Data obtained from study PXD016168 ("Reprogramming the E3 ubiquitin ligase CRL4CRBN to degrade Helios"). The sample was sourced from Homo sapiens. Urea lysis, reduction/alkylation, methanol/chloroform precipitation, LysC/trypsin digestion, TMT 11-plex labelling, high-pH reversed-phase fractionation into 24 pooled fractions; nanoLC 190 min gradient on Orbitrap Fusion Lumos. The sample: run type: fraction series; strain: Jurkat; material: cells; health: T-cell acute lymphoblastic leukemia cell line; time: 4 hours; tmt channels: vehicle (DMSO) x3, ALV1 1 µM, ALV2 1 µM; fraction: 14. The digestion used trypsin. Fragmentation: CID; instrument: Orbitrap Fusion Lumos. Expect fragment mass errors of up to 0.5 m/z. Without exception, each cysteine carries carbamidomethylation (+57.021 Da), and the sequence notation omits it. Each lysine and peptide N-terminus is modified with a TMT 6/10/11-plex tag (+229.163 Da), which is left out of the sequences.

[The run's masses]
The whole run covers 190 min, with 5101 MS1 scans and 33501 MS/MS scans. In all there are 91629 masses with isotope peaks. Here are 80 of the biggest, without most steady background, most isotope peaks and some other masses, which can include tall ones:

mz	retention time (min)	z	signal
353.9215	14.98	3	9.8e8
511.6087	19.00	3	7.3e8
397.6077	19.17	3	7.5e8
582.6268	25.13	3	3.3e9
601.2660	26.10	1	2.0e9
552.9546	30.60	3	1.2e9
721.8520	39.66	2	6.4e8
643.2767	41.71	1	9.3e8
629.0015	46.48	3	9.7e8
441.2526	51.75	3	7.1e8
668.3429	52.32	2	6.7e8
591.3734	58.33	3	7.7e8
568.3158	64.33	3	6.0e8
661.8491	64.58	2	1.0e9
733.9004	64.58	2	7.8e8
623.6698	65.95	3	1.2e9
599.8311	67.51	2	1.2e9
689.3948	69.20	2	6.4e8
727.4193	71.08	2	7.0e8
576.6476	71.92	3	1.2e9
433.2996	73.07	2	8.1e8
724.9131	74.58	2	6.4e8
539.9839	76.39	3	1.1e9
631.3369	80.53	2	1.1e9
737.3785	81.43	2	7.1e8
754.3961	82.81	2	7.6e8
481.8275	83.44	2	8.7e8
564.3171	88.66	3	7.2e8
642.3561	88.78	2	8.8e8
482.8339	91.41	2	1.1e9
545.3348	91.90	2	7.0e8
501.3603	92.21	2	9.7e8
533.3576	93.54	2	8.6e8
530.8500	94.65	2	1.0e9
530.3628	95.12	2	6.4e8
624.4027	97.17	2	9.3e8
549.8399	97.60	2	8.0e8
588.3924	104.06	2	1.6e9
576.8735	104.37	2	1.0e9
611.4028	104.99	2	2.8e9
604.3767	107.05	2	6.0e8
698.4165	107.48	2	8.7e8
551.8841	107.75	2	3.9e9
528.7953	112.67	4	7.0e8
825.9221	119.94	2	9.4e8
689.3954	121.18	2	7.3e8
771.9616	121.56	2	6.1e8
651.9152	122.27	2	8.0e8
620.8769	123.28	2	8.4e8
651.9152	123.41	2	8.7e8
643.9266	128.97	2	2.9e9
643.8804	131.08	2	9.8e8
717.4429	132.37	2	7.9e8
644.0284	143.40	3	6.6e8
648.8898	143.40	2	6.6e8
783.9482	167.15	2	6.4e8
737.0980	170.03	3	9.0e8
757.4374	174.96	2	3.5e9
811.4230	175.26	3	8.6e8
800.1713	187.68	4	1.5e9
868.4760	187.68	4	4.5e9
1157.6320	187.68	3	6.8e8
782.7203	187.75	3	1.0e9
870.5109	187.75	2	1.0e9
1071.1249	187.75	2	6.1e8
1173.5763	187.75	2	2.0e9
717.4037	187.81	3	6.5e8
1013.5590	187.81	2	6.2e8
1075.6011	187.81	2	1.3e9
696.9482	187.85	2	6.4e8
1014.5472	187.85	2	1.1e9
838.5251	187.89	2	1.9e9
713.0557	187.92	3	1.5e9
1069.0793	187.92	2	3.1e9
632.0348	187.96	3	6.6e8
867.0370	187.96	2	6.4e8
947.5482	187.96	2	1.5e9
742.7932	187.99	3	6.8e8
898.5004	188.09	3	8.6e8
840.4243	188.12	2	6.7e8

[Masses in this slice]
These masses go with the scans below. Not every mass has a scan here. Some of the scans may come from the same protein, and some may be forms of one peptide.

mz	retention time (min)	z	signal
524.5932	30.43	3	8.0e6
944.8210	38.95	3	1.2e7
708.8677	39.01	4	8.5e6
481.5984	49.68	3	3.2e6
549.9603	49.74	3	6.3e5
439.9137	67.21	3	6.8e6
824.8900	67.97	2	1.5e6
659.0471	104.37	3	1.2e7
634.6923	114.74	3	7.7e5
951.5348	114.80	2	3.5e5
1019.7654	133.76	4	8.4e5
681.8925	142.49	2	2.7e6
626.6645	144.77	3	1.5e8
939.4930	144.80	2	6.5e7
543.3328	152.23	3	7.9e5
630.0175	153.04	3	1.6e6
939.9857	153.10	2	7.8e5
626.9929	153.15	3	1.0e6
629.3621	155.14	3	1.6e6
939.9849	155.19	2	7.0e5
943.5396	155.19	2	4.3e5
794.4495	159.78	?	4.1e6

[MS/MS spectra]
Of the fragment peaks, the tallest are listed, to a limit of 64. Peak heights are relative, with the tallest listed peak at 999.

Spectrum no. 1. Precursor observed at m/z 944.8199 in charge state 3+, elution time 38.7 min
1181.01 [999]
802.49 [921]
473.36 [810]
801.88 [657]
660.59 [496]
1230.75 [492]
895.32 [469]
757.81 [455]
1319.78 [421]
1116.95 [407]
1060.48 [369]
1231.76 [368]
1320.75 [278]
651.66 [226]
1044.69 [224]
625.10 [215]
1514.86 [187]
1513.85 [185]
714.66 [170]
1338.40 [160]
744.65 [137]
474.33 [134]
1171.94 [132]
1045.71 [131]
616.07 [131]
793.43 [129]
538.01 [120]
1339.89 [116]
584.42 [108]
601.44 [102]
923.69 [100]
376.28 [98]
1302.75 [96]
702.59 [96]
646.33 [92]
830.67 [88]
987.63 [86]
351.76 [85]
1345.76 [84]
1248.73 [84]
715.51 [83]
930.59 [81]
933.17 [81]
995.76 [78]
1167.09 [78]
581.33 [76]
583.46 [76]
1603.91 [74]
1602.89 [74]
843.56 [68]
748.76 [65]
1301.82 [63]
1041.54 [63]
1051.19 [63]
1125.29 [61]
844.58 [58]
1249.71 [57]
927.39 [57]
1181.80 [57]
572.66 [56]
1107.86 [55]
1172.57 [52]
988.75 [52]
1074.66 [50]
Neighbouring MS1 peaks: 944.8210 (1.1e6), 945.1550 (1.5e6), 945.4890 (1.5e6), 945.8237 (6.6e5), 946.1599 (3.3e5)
Call: KDENESSAPADGEGGSELQPK, probability 0.99
Source protein: Telomeric repeat-binding factor 2 (TERF2, Q15554)
Fragment ions:
351.76  b2++
376.28  y1
473.36  y2
474.33  y2 isotope
538.01  b5++
581.33  b6++
583.46  y3-H2O
584.42  y3-NH3
601.44  y3
616.07  y10++
625.10  b7++
660.59  b8++
702.59  b2
714.66  y4
715.51  y4 isotope
744.65  b10++
757.81  y13++
801.88  b11++
830.67  b12++
843.56  y5
895.32  b13++
923.69  b14++
930.59  y6
987.63  y7
988.75  y7 isotope
995.76  b16++
1044.69  y8
1045.71  y8 isotope
1051.19  b17-H2O++
1060.48  b17++
1074.66  b5
1116.95  b18++
1181.01  b19++
1230.75  y10
1231.76  y10 isotope
1248.73  b7
1249.71  b7 isotope
1301.82  b8-H2O
1302.75  b8-NH3
1319.78  b8
1320.75  b8 isotope
1345.76  y11
1513.85  y13
1514.86  y13 isotope
1602.89  b11
1603.91  b11 isotope

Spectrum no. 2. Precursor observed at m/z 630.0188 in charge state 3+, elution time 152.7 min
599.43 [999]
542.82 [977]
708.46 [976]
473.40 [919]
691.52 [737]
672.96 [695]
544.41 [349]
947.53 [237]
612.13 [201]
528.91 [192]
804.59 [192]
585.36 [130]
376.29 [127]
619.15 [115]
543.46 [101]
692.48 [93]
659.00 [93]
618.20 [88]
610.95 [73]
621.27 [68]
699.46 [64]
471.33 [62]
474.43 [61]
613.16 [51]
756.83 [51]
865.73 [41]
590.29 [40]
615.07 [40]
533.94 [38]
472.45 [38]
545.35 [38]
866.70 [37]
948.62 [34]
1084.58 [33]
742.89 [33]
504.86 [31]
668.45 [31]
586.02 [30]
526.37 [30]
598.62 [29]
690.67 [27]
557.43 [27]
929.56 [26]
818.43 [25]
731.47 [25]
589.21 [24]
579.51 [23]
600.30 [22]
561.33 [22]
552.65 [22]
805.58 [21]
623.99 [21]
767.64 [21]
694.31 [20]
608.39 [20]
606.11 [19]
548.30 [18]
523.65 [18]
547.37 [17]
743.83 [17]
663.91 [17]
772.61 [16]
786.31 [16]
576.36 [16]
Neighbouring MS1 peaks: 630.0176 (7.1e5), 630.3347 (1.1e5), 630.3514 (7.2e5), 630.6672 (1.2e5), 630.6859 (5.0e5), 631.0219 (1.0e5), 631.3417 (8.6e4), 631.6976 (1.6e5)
Call: DLSWSEHLFAPK, probability 0.99
Source protein: Centrosome-associated protein 350 (CEP350, Q5VT06)
Fragment ions:
376.29  y1
471.33  y6++
473.40  y2
526.37  y3-H2O
542.82  b7++
544.41  y3
579.51  y8++
599.43  b8++
691.52  y4
692.48  y4 isotope
708.46  b10++
731.47  b4
804.59  y5
805.58  y5 isotope
818.43  b5
929.56  b6-H2O
947.53  b6
948.62  b6 isotope
1084.58  b7

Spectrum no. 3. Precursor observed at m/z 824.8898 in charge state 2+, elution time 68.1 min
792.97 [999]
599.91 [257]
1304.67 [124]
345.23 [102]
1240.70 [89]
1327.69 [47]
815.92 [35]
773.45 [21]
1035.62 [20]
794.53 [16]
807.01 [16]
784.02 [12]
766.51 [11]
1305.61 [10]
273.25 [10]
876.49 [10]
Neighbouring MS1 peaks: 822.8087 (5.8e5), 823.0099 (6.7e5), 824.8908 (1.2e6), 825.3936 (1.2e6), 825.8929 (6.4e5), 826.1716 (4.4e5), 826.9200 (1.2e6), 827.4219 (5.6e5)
Call: N(deam)AVEEYVYEM(ox)R, probability 0.80
Source protein: Heat shock 70 kDa protein 4 (HSPA4, P34932), if the peptide is right
Fragment ions:
345.23  b1
773.45  b5
815.92  p-H2O++
876.49  y6
1035.62  b7
1304.67  y10
1305.61  y10 isotope
1327.69  b9

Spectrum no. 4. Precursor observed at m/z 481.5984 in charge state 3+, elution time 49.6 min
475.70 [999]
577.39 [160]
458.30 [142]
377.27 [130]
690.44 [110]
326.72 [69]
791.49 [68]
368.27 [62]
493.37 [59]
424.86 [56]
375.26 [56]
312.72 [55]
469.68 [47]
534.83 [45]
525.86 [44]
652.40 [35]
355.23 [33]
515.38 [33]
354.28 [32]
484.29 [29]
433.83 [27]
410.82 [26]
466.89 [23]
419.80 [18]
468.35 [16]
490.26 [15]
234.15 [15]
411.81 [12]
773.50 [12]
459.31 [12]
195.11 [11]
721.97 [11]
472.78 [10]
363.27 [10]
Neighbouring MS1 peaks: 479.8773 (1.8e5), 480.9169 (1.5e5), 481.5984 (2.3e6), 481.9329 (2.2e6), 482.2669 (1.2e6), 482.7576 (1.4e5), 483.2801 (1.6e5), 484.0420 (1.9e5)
Call: LDGHTISDLSR, probability 0.99
Source protein: Myb-related protein B (MYBL2, P10244)
Fragment ions:
326.72  b4++
375.26  y3
377.27  b5++
424.86  b6-H2O++
433.83  b6++
458.30  b2
459.31  b2 isotope
475.70  p-H2O+++
484.29  y9-H2O++
493.37  y9++
515.38  b3
525.86  b8-H2O++
534.83  b8++
577.39  y5
652.40  b4
690.44  y6
791.49  y7

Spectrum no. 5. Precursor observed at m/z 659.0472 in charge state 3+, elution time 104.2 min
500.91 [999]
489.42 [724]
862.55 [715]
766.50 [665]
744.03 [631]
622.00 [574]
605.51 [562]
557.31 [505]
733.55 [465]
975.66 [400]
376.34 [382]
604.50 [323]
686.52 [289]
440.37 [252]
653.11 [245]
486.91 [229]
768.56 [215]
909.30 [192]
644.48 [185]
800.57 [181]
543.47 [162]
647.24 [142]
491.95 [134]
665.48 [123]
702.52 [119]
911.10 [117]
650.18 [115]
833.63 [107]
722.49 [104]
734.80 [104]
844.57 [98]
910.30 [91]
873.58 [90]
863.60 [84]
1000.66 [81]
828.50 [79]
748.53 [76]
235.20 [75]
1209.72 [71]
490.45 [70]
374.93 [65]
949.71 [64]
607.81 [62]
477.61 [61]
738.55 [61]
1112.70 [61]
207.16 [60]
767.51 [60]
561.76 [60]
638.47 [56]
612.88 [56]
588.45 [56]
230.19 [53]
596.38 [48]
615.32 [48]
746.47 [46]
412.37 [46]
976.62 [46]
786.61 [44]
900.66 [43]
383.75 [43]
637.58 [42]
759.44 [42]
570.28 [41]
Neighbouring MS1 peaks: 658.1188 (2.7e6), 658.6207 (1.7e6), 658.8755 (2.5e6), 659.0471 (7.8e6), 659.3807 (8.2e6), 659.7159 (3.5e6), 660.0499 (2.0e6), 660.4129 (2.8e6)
Call: PLPQTPHLEEDLK, probability 0.99
Source protein: Myb-related protein B (MYBL2, P10244)
Fragment ions:
376.34  y1
412.37  a2
440.37  b2
489.42  y2
490.45  y2 isotope
491.95  b7-H2O++
500.91  b7++
557.31  b8++ or y7++
596.38  y8-H2O++
604.50  y3
605.51  y8++
612.88  b9-H2O++
622.00  b9++
653.11  p-H2O+++
665.48  b4
686.52  b10++
733.55  y4
738.55  a5
744.03  b11++
748.53  b5-H2O
759.44  y11-H2O++
766.50  b5
767.51  b5 isotope
768.56  y11++
800.57  b12++
844.57  y5-H2O
862.55  y5
975.66  y6
976.62  y6 isotope
1000.66  b7
1112.70  y7
1209.72  y8

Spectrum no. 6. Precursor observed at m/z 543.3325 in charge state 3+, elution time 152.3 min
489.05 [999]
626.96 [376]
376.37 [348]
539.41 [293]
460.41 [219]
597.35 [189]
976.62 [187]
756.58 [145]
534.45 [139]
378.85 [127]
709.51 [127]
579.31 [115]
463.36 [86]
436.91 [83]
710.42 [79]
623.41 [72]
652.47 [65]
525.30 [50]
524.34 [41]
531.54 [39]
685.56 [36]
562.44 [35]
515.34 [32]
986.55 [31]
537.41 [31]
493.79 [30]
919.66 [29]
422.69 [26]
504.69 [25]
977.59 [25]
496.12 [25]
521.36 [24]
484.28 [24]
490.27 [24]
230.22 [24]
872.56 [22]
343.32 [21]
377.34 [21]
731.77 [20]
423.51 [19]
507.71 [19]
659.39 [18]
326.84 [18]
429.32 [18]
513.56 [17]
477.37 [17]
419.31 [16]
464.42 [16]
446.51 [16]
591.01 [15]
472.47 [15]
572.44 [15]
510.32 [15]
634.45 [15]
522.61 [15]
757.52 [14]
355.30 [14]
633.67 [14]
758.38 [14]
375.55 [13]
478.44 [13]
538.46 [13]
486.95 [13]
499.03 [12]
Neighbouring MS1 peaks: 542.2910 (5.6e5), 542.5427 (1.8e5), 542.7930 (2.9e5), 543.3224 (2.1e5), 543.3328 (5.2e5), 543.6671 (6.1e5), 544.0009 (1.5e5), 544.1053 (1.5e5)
Call: TAVALAYGIYK, probability 0.99
Source protein: Heat shock 70 kDa protein 4 (HSPA4, P34932) (or a close relative)
Fragment ions:
343.32  b5++
376.37  y1
377.34  y1 isotope
378.85  b6++
436.91  y5++
460.41  b7++
463.36  y6-H2O++
489.05  b8++
521.36  y2-H2O
539.41  y2
626.96  b10++
652.47  y3
685.56  b5
709.51  y4
756.58  b6
757.52  b6 isotope
872.56  y5
919.66  b7
976.62  b8
977.59  b8 isotope

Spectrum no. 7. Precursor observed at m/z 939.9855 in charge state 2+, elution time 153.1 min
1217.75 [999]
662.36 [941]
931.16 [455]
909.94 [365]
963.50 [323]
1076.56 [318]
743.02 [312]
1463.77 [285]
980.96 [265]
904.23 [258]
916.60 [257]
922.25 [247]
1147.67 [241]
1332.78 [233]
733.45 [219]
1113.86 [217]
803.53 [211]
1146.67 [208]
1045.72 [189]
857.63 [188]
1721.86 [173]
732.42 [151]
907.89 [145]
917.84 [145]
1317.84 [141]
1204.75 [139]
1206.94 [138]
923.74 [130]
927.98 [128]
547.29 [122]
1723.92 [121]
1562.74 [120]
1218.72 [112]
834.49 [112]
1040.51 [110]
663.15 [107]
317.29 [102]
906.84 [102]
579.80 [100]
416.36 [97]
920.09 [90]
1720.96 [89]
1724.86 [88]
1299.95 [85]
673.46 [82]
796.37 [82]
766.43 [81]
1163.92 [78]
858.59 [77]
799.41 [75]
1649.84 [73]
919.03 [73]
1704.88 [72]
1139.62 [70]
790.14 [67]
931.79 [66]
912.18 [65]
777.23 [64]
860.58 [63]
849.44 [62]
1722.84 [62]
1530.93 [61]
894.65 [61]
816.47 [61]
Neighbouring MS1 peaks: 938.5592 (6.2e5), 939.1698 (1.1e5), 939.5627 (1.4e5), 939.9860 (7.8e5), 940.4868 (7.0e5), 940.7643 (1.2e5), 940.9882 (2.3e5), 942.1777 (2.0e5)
Call: SVMDATQ(deam)IAGLNCLR, probability 0.99
Source protein: Heat shock 70 kDa protein 4 (HSPA4, P34932)
Fragment ions:
317.29  b1
416.36  b2
547.29  b3
662.36  b4
732.42  y6
733.45  b5
803.53  y7
816.47  b6-H2O
834.49  b6
916.60  y8
931.16  p-H2O++
963.50  b7
1045.72  y9
1076.56  b8
1146.67  y10
1147.67  b9
1204.75  b10
1217.75  y11
1218.72  y11 isotope
1317.84  b11
1332.78  y12
1463.77  y13
1562.74  y14
1704.88  b14

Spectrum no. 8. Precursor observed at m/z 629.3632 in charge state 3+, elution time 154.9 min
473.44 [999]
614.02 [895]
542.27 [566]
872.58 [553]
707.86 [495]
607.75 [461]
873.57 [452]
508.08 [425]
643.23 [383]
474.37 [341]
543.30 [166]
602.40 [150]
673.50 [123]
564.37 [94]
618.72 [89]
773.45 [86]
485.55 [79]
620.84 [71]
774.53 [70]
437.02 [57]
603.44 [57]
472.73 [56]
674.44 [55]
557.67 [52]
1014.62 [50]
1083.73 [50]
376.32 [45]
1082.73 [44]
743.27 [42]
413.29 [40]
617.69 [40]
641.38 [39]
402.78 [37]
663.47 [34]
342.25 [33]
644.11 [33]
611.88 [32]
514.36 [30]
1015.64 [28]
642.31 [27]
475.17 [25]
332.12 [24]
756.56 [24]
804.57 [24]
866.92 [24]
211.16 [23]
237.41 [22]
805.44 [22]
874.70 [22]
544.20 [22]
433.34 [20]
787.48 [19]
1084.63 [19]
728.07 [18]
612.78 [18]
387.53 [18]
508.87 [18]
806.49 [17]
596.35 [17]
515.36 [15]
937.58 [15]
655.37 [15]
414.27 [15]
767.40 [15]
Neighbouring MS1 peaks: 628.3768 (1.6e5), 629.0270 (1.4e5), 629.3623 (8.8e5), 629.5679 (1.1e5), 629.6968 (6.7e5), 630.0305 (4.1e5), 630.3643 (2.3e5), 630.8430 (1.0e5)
Call: AEETIVPLMAEPK, probability 0.99
Source protein: Centrosome-associated protein 350 (CEP350, Q5VT06)
Fragment ions:
237.41  y2++
376.32  y1
402.78  y5++
437.02  b6++
473.44  y2
474.37  y2 isotope
485.55  b7++
508.08  y7++
542.27  b8++
602.40  y3
603.44  y3 isotope
607.75  b9++
614.02  y9++
643.23  b10++
673.50  y4
674.44  y4 isotope
707.86  b11++
773.45  b5
804.57  y5
872.58  b6
1014.62  y7
1015.64  y7 isotope
1082.73  b8

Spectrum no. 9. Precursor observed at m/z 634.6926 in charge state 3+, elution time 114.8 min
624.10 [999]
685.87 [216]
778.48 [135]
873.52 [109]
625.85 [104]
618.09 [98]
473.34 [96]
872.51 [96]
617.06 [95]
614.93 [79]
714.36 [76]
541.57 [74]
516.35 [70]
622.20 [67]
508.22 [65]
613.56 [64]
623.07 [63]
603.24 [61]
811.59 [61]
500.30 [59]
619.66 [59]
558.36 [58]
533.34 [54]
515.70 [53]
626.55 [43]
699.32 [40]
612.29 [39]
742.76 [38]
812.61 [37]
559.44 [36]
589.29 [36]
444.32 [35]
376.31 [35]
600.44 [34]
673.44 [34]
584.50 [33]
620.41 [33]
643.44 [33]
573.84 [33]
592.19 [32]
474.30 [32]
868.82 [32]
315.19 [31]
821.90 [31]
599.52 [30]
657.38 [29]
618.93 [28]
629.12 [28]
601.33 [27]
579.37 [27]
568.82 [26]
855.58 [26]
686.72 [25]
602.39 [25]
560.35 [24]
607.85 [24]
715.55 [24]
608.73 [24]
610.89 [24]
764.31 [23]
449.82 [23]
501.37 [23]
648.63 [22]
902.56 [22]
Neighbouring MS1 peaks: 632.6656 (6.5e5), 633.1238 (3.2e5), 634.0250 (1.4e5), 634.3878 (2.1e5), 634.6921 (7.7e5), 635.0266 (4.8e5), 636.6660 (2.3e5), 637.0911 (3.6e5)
Relative to scan 8, the neutral mass is about 15.99 Da heavier. The peaks in common include that scan's b6, y1, y2 and y4.
Call: AEETIVPLM(ox)AEPK, probability 0.90
Source protein: Centrosome-associated protein 350 (CEP350, Q5VT06)
Fragment ions:
376.31  y1
473.34  y2
474.30  y2 isotope
673.44  y4
872.51  b6

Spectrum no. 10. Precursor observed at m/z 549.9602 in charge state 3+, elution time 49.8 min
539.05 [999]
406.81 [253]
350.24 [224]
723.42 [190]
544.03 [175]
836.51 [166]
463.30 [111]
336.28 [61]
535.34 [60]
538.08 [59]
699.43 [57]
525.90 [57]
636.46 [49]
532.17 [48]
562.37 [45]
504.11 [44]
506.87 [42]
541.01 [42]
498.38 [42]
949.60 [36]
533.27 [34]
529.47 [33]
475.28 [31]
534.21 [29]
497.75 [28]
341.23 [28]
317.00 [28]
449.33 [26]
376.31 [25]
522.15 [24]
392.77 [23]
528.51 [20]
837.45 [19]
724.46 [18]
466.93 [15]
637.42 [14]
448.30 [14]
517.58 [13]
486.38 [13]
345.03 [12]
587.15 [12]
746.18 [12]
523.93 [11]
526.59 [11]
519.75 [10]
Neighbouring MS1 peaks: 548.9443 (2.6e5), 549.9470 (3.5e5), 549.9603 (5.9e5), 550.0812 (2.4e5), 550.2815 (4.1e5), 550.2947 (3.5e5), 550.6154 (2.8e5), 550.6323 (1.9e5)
Call: TGSSHLISTSSWR, probability 0.99
Source protein: Centrosome-associated protein 350 (CEP350, Q5VT06)
Fragment ions:
350.24  b5++
406.81  b6++
463.30  b7++
506.87  b8++
535.34  y4
562.37  b4
636.46  y5
637.42  y5 isotope
699.43  b5
723.42  y6
724.46  y6 isotope
836.51  y7
837.45  y7 isotope
949.60  y8

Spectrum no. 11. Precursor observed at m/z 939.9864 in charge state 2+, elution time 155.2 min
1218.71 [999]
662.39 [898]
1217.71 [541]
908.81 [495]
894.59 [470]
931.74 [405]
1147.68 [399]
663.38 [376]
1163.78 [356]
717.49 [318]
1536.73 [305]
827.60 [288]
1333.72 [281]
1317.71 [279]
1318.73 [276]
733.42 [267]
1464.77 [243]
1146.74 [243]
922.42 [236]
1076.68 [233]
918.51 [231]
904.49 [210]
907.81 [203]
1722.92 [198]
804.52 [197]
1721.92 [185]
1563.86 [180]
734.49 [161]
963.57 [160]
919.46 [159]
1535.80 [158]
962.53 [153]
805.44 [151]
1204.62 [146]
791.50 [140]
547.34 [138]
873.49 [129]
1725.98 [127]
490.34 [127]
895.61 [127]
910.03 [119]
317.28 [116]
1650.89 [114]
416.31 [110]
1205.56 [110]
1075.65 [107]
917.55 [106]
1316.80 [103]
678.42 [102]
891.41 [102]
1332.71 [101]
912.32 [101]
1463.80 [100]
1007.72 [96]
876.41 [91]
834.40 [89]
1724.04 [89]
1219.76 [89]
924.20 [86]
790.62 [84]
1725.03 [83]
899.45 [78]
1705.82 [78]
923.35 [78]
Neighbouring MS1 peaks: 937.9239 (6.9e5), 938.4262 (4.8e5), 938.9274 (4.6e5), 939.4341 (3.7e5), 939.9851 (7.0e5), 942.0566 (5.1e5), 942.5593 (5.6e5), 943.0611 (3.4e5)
Call: no reliable match

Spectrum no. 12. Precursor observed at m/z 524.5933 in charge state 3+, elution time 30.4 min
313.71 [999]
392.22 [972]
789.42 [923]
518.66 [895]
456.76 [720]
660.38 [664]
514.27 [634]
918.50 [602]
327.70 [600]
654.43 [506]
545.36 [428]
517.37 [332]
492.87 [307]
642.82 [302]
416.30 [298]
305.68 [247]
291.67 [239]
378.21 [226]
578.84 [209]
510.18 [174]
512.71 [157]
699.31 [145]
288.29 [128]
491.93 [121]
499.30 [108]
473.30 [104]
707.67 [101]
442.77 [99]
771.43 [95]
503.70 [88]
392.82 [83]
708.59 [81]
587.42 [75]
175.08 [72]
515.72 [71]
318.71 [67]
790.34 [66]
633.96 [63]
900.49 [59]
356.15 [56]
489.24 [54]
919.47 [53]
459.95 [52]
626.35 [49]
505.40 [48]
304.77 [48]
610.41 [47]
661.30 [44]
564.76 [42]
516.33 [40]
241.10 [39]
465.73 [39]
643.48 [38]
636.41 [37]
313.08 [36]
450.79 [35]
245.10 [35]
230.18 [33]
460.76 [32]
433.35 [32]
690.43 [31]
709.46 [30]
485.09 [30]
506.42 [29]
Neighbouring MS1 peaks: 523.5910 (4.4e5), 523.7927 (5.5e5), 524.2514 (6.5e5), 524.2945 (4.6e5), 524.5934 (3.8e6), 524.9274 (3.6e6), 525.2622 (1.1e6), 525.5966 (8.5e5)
Call: WTHEEDEQLR, probability 0.99
Source protein: Myb-related protein B (MYBL2, P10244)
Fragment ions:
175.08  y1
288.29  y2
327.70  b3++
392.22  b4++
416.30  y3 or b1
456.76  b5++
459.95  y7++
499.30  b2-H2O
514.27  b6++
517.37  b2
518.66  p-H2O+++
545.36  y4
578.84  y9++ or b7++
626.35  a3
636.41  b3-H2O
642.82  b8++
654.43  b3
660.38  y5
661.30  y5 isotope
699.31  b9++
771.43  y6-H2O
789.42  y6
790.34  y6 isotope
900.49  y7-H2O
918.50  y7
919.47  y7 isotope

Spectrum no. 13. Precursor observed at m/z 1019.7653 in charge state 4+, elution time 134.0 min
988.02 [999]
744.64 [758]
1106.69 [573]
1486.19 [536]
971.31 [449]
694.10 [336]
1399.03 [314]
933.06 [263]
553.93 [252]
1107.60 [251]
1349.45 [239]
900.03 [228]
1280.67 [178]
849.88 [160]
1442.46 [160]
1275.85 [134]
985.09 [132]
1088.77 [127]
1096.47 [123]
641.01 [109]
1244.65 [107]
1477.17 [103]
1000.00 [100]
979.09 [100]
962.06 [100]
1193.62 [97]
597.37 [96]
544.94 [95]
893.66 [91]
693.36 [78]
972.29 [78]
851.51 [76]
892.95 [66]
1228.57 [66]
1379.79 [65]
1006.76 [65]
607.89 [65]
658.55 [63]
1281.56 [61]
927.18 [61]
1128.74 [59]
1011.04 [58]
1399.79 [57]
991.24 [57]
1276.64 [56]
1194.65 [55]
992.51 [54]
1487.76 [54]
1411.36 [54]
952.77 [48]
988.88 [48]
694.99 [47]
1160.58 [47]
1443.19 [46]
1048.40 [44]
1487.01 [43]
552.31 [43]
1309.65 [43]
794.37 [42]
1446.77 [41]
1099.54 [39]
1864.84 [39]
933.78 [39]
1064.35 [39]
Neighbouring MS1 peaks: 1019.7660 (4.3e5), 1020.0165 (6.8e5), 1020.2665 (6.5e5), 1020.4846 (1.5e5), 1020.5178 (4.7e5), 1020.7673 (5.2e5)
Call: GTSTSRPLNATATPLSGVSYEDDFVSSPGTGTSTEK, probability 0.99
Source protein: Centrosome-associated protein 350 (CEP350, Q5VT06)
Fragment ions:
553.93  y9++
597.37  y10++
607.89  b10++
641.01  y11++
658.55  b11++
693.36  y4
694.10  b12++
744.64  b13++
794.37  y5
849.88  b15++
851.51  y6
892.95  b16++
962.06  b18-H2O++
971.31  b18++
992.51  y8-NH3
1096.47  b20++
1106.69  y9
1107.60  y9 isotope
1160.58  b21++
1193.62  y10
1194.65  y10 isotope
1275.85  b23++
1280.67  y11
1281.56  y11 isotope
1349.45  b24++
1379.79  y12
1399.03  b25++
1442.46  b26++
1477.17  b27-NH3++ or b27-H2O++
1486.19  b27++
1487.76  b13

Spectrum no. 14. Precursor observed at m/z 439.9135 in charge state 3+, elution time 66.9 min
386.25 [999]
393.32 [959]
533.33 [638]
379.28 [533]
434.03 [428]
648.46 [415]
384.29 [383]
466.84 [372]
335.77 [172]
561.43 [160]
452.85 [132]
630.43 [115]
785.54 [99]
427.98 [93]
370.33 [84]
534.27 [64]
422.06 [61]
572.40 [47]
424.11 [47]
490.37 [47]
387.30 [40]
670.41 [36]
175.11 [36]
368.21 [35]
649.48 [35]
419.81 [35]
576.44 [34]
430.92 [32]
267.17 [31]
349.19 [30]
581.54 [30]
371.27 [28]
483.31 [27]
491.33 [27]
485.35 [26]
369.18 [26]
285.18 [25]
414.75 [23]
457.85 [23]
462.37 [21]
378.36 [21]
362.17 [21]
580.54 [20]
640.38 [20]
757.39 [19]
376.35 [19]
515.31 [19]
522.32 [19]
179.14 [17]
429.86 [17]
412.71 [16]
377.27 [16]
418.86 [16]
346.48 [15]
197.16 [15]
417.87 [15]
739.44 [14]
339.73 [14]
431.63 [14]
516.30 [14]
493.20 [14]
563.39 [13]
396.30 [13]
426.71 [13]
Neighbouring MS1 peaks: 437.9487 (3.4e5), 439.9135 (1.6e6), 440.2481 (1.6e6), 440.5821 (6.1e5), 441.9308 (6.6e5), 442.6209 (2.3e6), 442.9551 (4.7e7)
Call: FLASHFPNR, probability 0.99
Source protein: Myb-related protein B (MYBL2, P10244)
Fragment ions:
175.11  y1
267.17  y4++
335.77  y5++
368.21  y3-H2O
370.33  y6-H2O++
379.28  y6++
384.29  b5-H2O++
386.25  y3
387.30  y3 isotope
393.32  b5++
414.75  y7++
434.03  p-H2O+++
457.85  b6-H2O++
466.84  b6++
490.37  b2
533.33  y4
534.27  y4 isotope
561.43  b3
572.40  b8++
630.43  b4-H2O
648.46  b4
649.48  b4 isotope
670.41  y5
757.39  y6
785.54  b5

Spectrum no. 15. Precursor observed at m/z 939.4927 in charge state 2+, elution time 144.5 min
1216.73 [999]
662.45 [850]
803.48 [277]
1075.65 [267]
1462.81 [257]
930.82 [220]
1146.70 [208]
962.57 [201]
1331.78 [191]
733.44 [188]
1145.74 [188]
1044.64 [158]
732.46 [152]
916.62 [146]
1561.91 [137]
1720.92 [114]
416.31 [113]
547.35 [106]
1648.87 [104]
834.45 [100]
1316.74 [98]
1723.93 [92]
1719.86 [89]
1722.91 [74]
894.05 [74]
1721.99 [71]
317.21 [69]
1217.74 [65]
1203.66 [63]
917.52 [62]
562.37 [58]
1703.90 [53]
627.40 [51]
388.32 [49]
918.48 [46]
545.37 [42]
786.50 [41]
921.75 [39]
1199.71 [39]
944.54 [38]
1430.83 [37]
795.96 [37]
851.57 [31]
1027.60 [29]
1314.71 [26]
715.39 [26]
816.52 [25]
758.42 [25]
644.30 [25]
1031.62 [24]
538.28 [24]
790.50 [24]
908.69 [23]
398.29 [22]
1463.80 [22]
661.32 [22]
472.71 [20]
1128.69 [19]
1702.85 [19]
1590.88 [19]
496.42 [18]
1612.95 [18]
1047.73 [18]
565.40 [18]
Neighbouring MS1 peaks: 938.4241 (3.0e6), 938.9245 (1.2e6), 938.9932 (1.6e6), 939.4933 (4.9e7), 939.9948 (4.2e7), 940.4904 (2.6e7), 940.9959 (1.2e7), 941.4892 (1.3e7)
Against scan 7, the neutral mass is about 0.99 Da lighter. Recurring here: scan 7's b2, b3, b4, b5, b6, y6, y7 and y8.
Call: SVMDATQIAGLNCLR, probability 0.99
Source protein: Heat shock 70 kDa protein 4 (HSPA4, P34932)
Fragment ions:
317.21  b1
388.32  a2
398.29  b2-H2O
416.31  b2
545.37  y4-NH3
547.35  b3
562.37  y4
644.30  b4-H2O
662.45  b4
732.46  y6
733.44  b5
786.50  y7-NH3
803.48  y7
816.52  b6-H2O
834.45  b6
916.62  y8
917.52  y8 isotope
930.82  p-H2O++
944.54  b7-H2O
962.57  b7
1027.60  y9-NH3
1044.64  y9
1075.65  b8
1145.74  y10
1146.70  b9
1199.71  y11-NH3
1203.66  b10
1216.73  y11
1217.74  y11 isotope
1314.71  y12-NH3
1316.74  b11
1331.78  y12
1430.83  b12
1462.81  y13
1463.80  y13 isotope
1561.91  y14
1590.88  b13
1703.90  b14

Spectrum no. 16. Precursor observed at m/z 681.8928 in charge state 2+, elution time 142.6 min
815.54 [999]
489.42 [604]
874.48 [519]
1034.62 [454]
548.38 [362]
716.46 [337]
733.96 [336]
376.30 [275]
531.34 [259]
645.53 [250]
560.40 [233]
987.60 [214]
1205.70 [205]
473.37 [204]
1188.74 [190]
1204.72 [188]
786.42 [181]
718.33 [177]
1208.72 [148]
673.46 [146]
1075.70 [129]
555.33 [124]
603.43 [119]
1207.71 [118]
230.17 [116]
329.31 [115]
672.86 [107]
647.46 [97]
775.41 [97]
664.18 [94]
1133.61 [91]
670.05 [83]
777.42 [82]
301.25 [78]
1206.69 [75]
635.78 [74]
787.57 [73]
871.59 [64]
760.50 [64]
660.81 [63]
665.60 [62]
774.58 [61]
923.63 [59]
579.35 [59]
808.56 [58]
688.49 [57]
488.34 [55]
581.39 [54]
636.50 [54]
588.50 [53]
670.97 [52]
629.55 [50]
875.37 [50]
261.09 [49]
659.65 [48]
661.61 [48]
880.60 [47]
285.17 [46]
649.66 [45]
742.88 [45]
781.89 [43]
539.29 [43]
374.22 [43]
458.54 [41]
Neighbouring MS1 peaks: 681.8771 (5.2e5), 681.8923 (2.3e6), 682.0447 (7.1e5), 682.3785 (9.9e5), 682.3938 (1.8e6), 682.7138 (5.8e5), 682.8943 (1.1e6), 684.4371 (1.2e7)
Call: VCNLVPYLR, probability 0.99
Source protein: ATP-binding cassette sub-family G member 1 (ABCG1, P45844)
Fragment ions:
301.25  a1
329.31  b1
489.42  b2
531.34  y4-NH3
548.38  y4
603.43  b3
647.46  y5
672.86  p-H2O++
688.49  a4
716.46  b4
760.50  y6
815.54  b5
874.48  y7
875.37  y7 isotope
1034.62  y8
1075.70  b7
1188.74  b8

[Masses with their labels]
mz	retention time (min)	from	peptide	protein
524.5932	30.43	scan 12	WTHEEDEQLR	MYBL2
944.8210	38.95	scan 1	KDENESSAPADGEGGSELQPK	TERF2
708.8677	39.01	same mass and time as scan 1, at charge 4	KDENESSAPADGEGGSELQPK	TERF2
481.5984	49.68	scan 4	LDGHTISDLSR	MYBL2
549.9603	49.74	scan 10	TGSSHLISTSSWR	CEP350
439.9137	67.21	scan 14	FLASHFPNR	MYBL2
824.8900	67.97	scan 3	N(deam)AVEEYVYEM(ox)R (uncertain)	HSPA4, if the peptide is right
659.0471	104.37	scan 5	PLPQTPHLEEDLK	MYBL2
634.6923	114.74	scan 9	AEETIVPLM(ox)AEPK	CEP350
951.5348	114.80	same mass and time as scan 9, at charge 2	AEETIVPLM(ox)AEPK	CEP350
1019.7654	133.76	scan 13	GTSTSRPLNATATPLSGVSYEDDFVSSPGTGTSTEK	CEP350
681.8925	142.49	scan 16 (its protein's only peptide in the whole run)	VCNLVPYLR	ABCG1 (rests on one peptide)
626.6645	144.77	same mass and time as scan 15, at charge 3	SVMDATQIAGLNCLR	HSPA4
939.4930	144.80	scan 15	SVMDATQIAGLNCLR	HSPA4
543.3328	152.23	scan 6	TAVALAYGIYK	HSPA4 (or a close relative)
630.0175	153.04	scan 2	DLSWSEHLFAPK	CEP350
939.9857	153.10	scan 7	SVMDATQ(deam)IAGLNCLR	HSPA4
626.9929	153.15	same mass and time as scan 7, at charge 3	SVMDATQ(deam)IAGLNCLR	HSPA4
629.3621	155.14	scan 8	AEETIVPLMAEPK	CEP350
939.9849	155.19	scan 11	unknown	-
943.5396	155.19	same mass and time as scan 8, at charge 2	AEETIVPLMAEPK	CEP350
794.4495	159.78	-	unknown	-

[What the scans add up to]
- Scans 2, 8, 9, 10 and 13: 4 peptides of Centrosome-associated protein 350 (CEP350, Q5VT06). These scans cover residues 415-427, 1087-1122, 2360-2371 and 2891-2903 of its 3117 residues.
- Scans 4, 5, 12 and 14: 4 peptides of Myb-related protein B (MYBL2, P10244). These scans cover residues 34-43, 56-64, 373-383 and 534-546 of its 700 residues.
- Scans 6, 7 and 15: 2 peptides of Heat shock 70 kDa protein 4 (HSPA4, P34932). These scans cover residues 155-169 and 175-185 of its 840 residues. 1 of the peptides could also come from a close relative. Scan 3 may belong here too.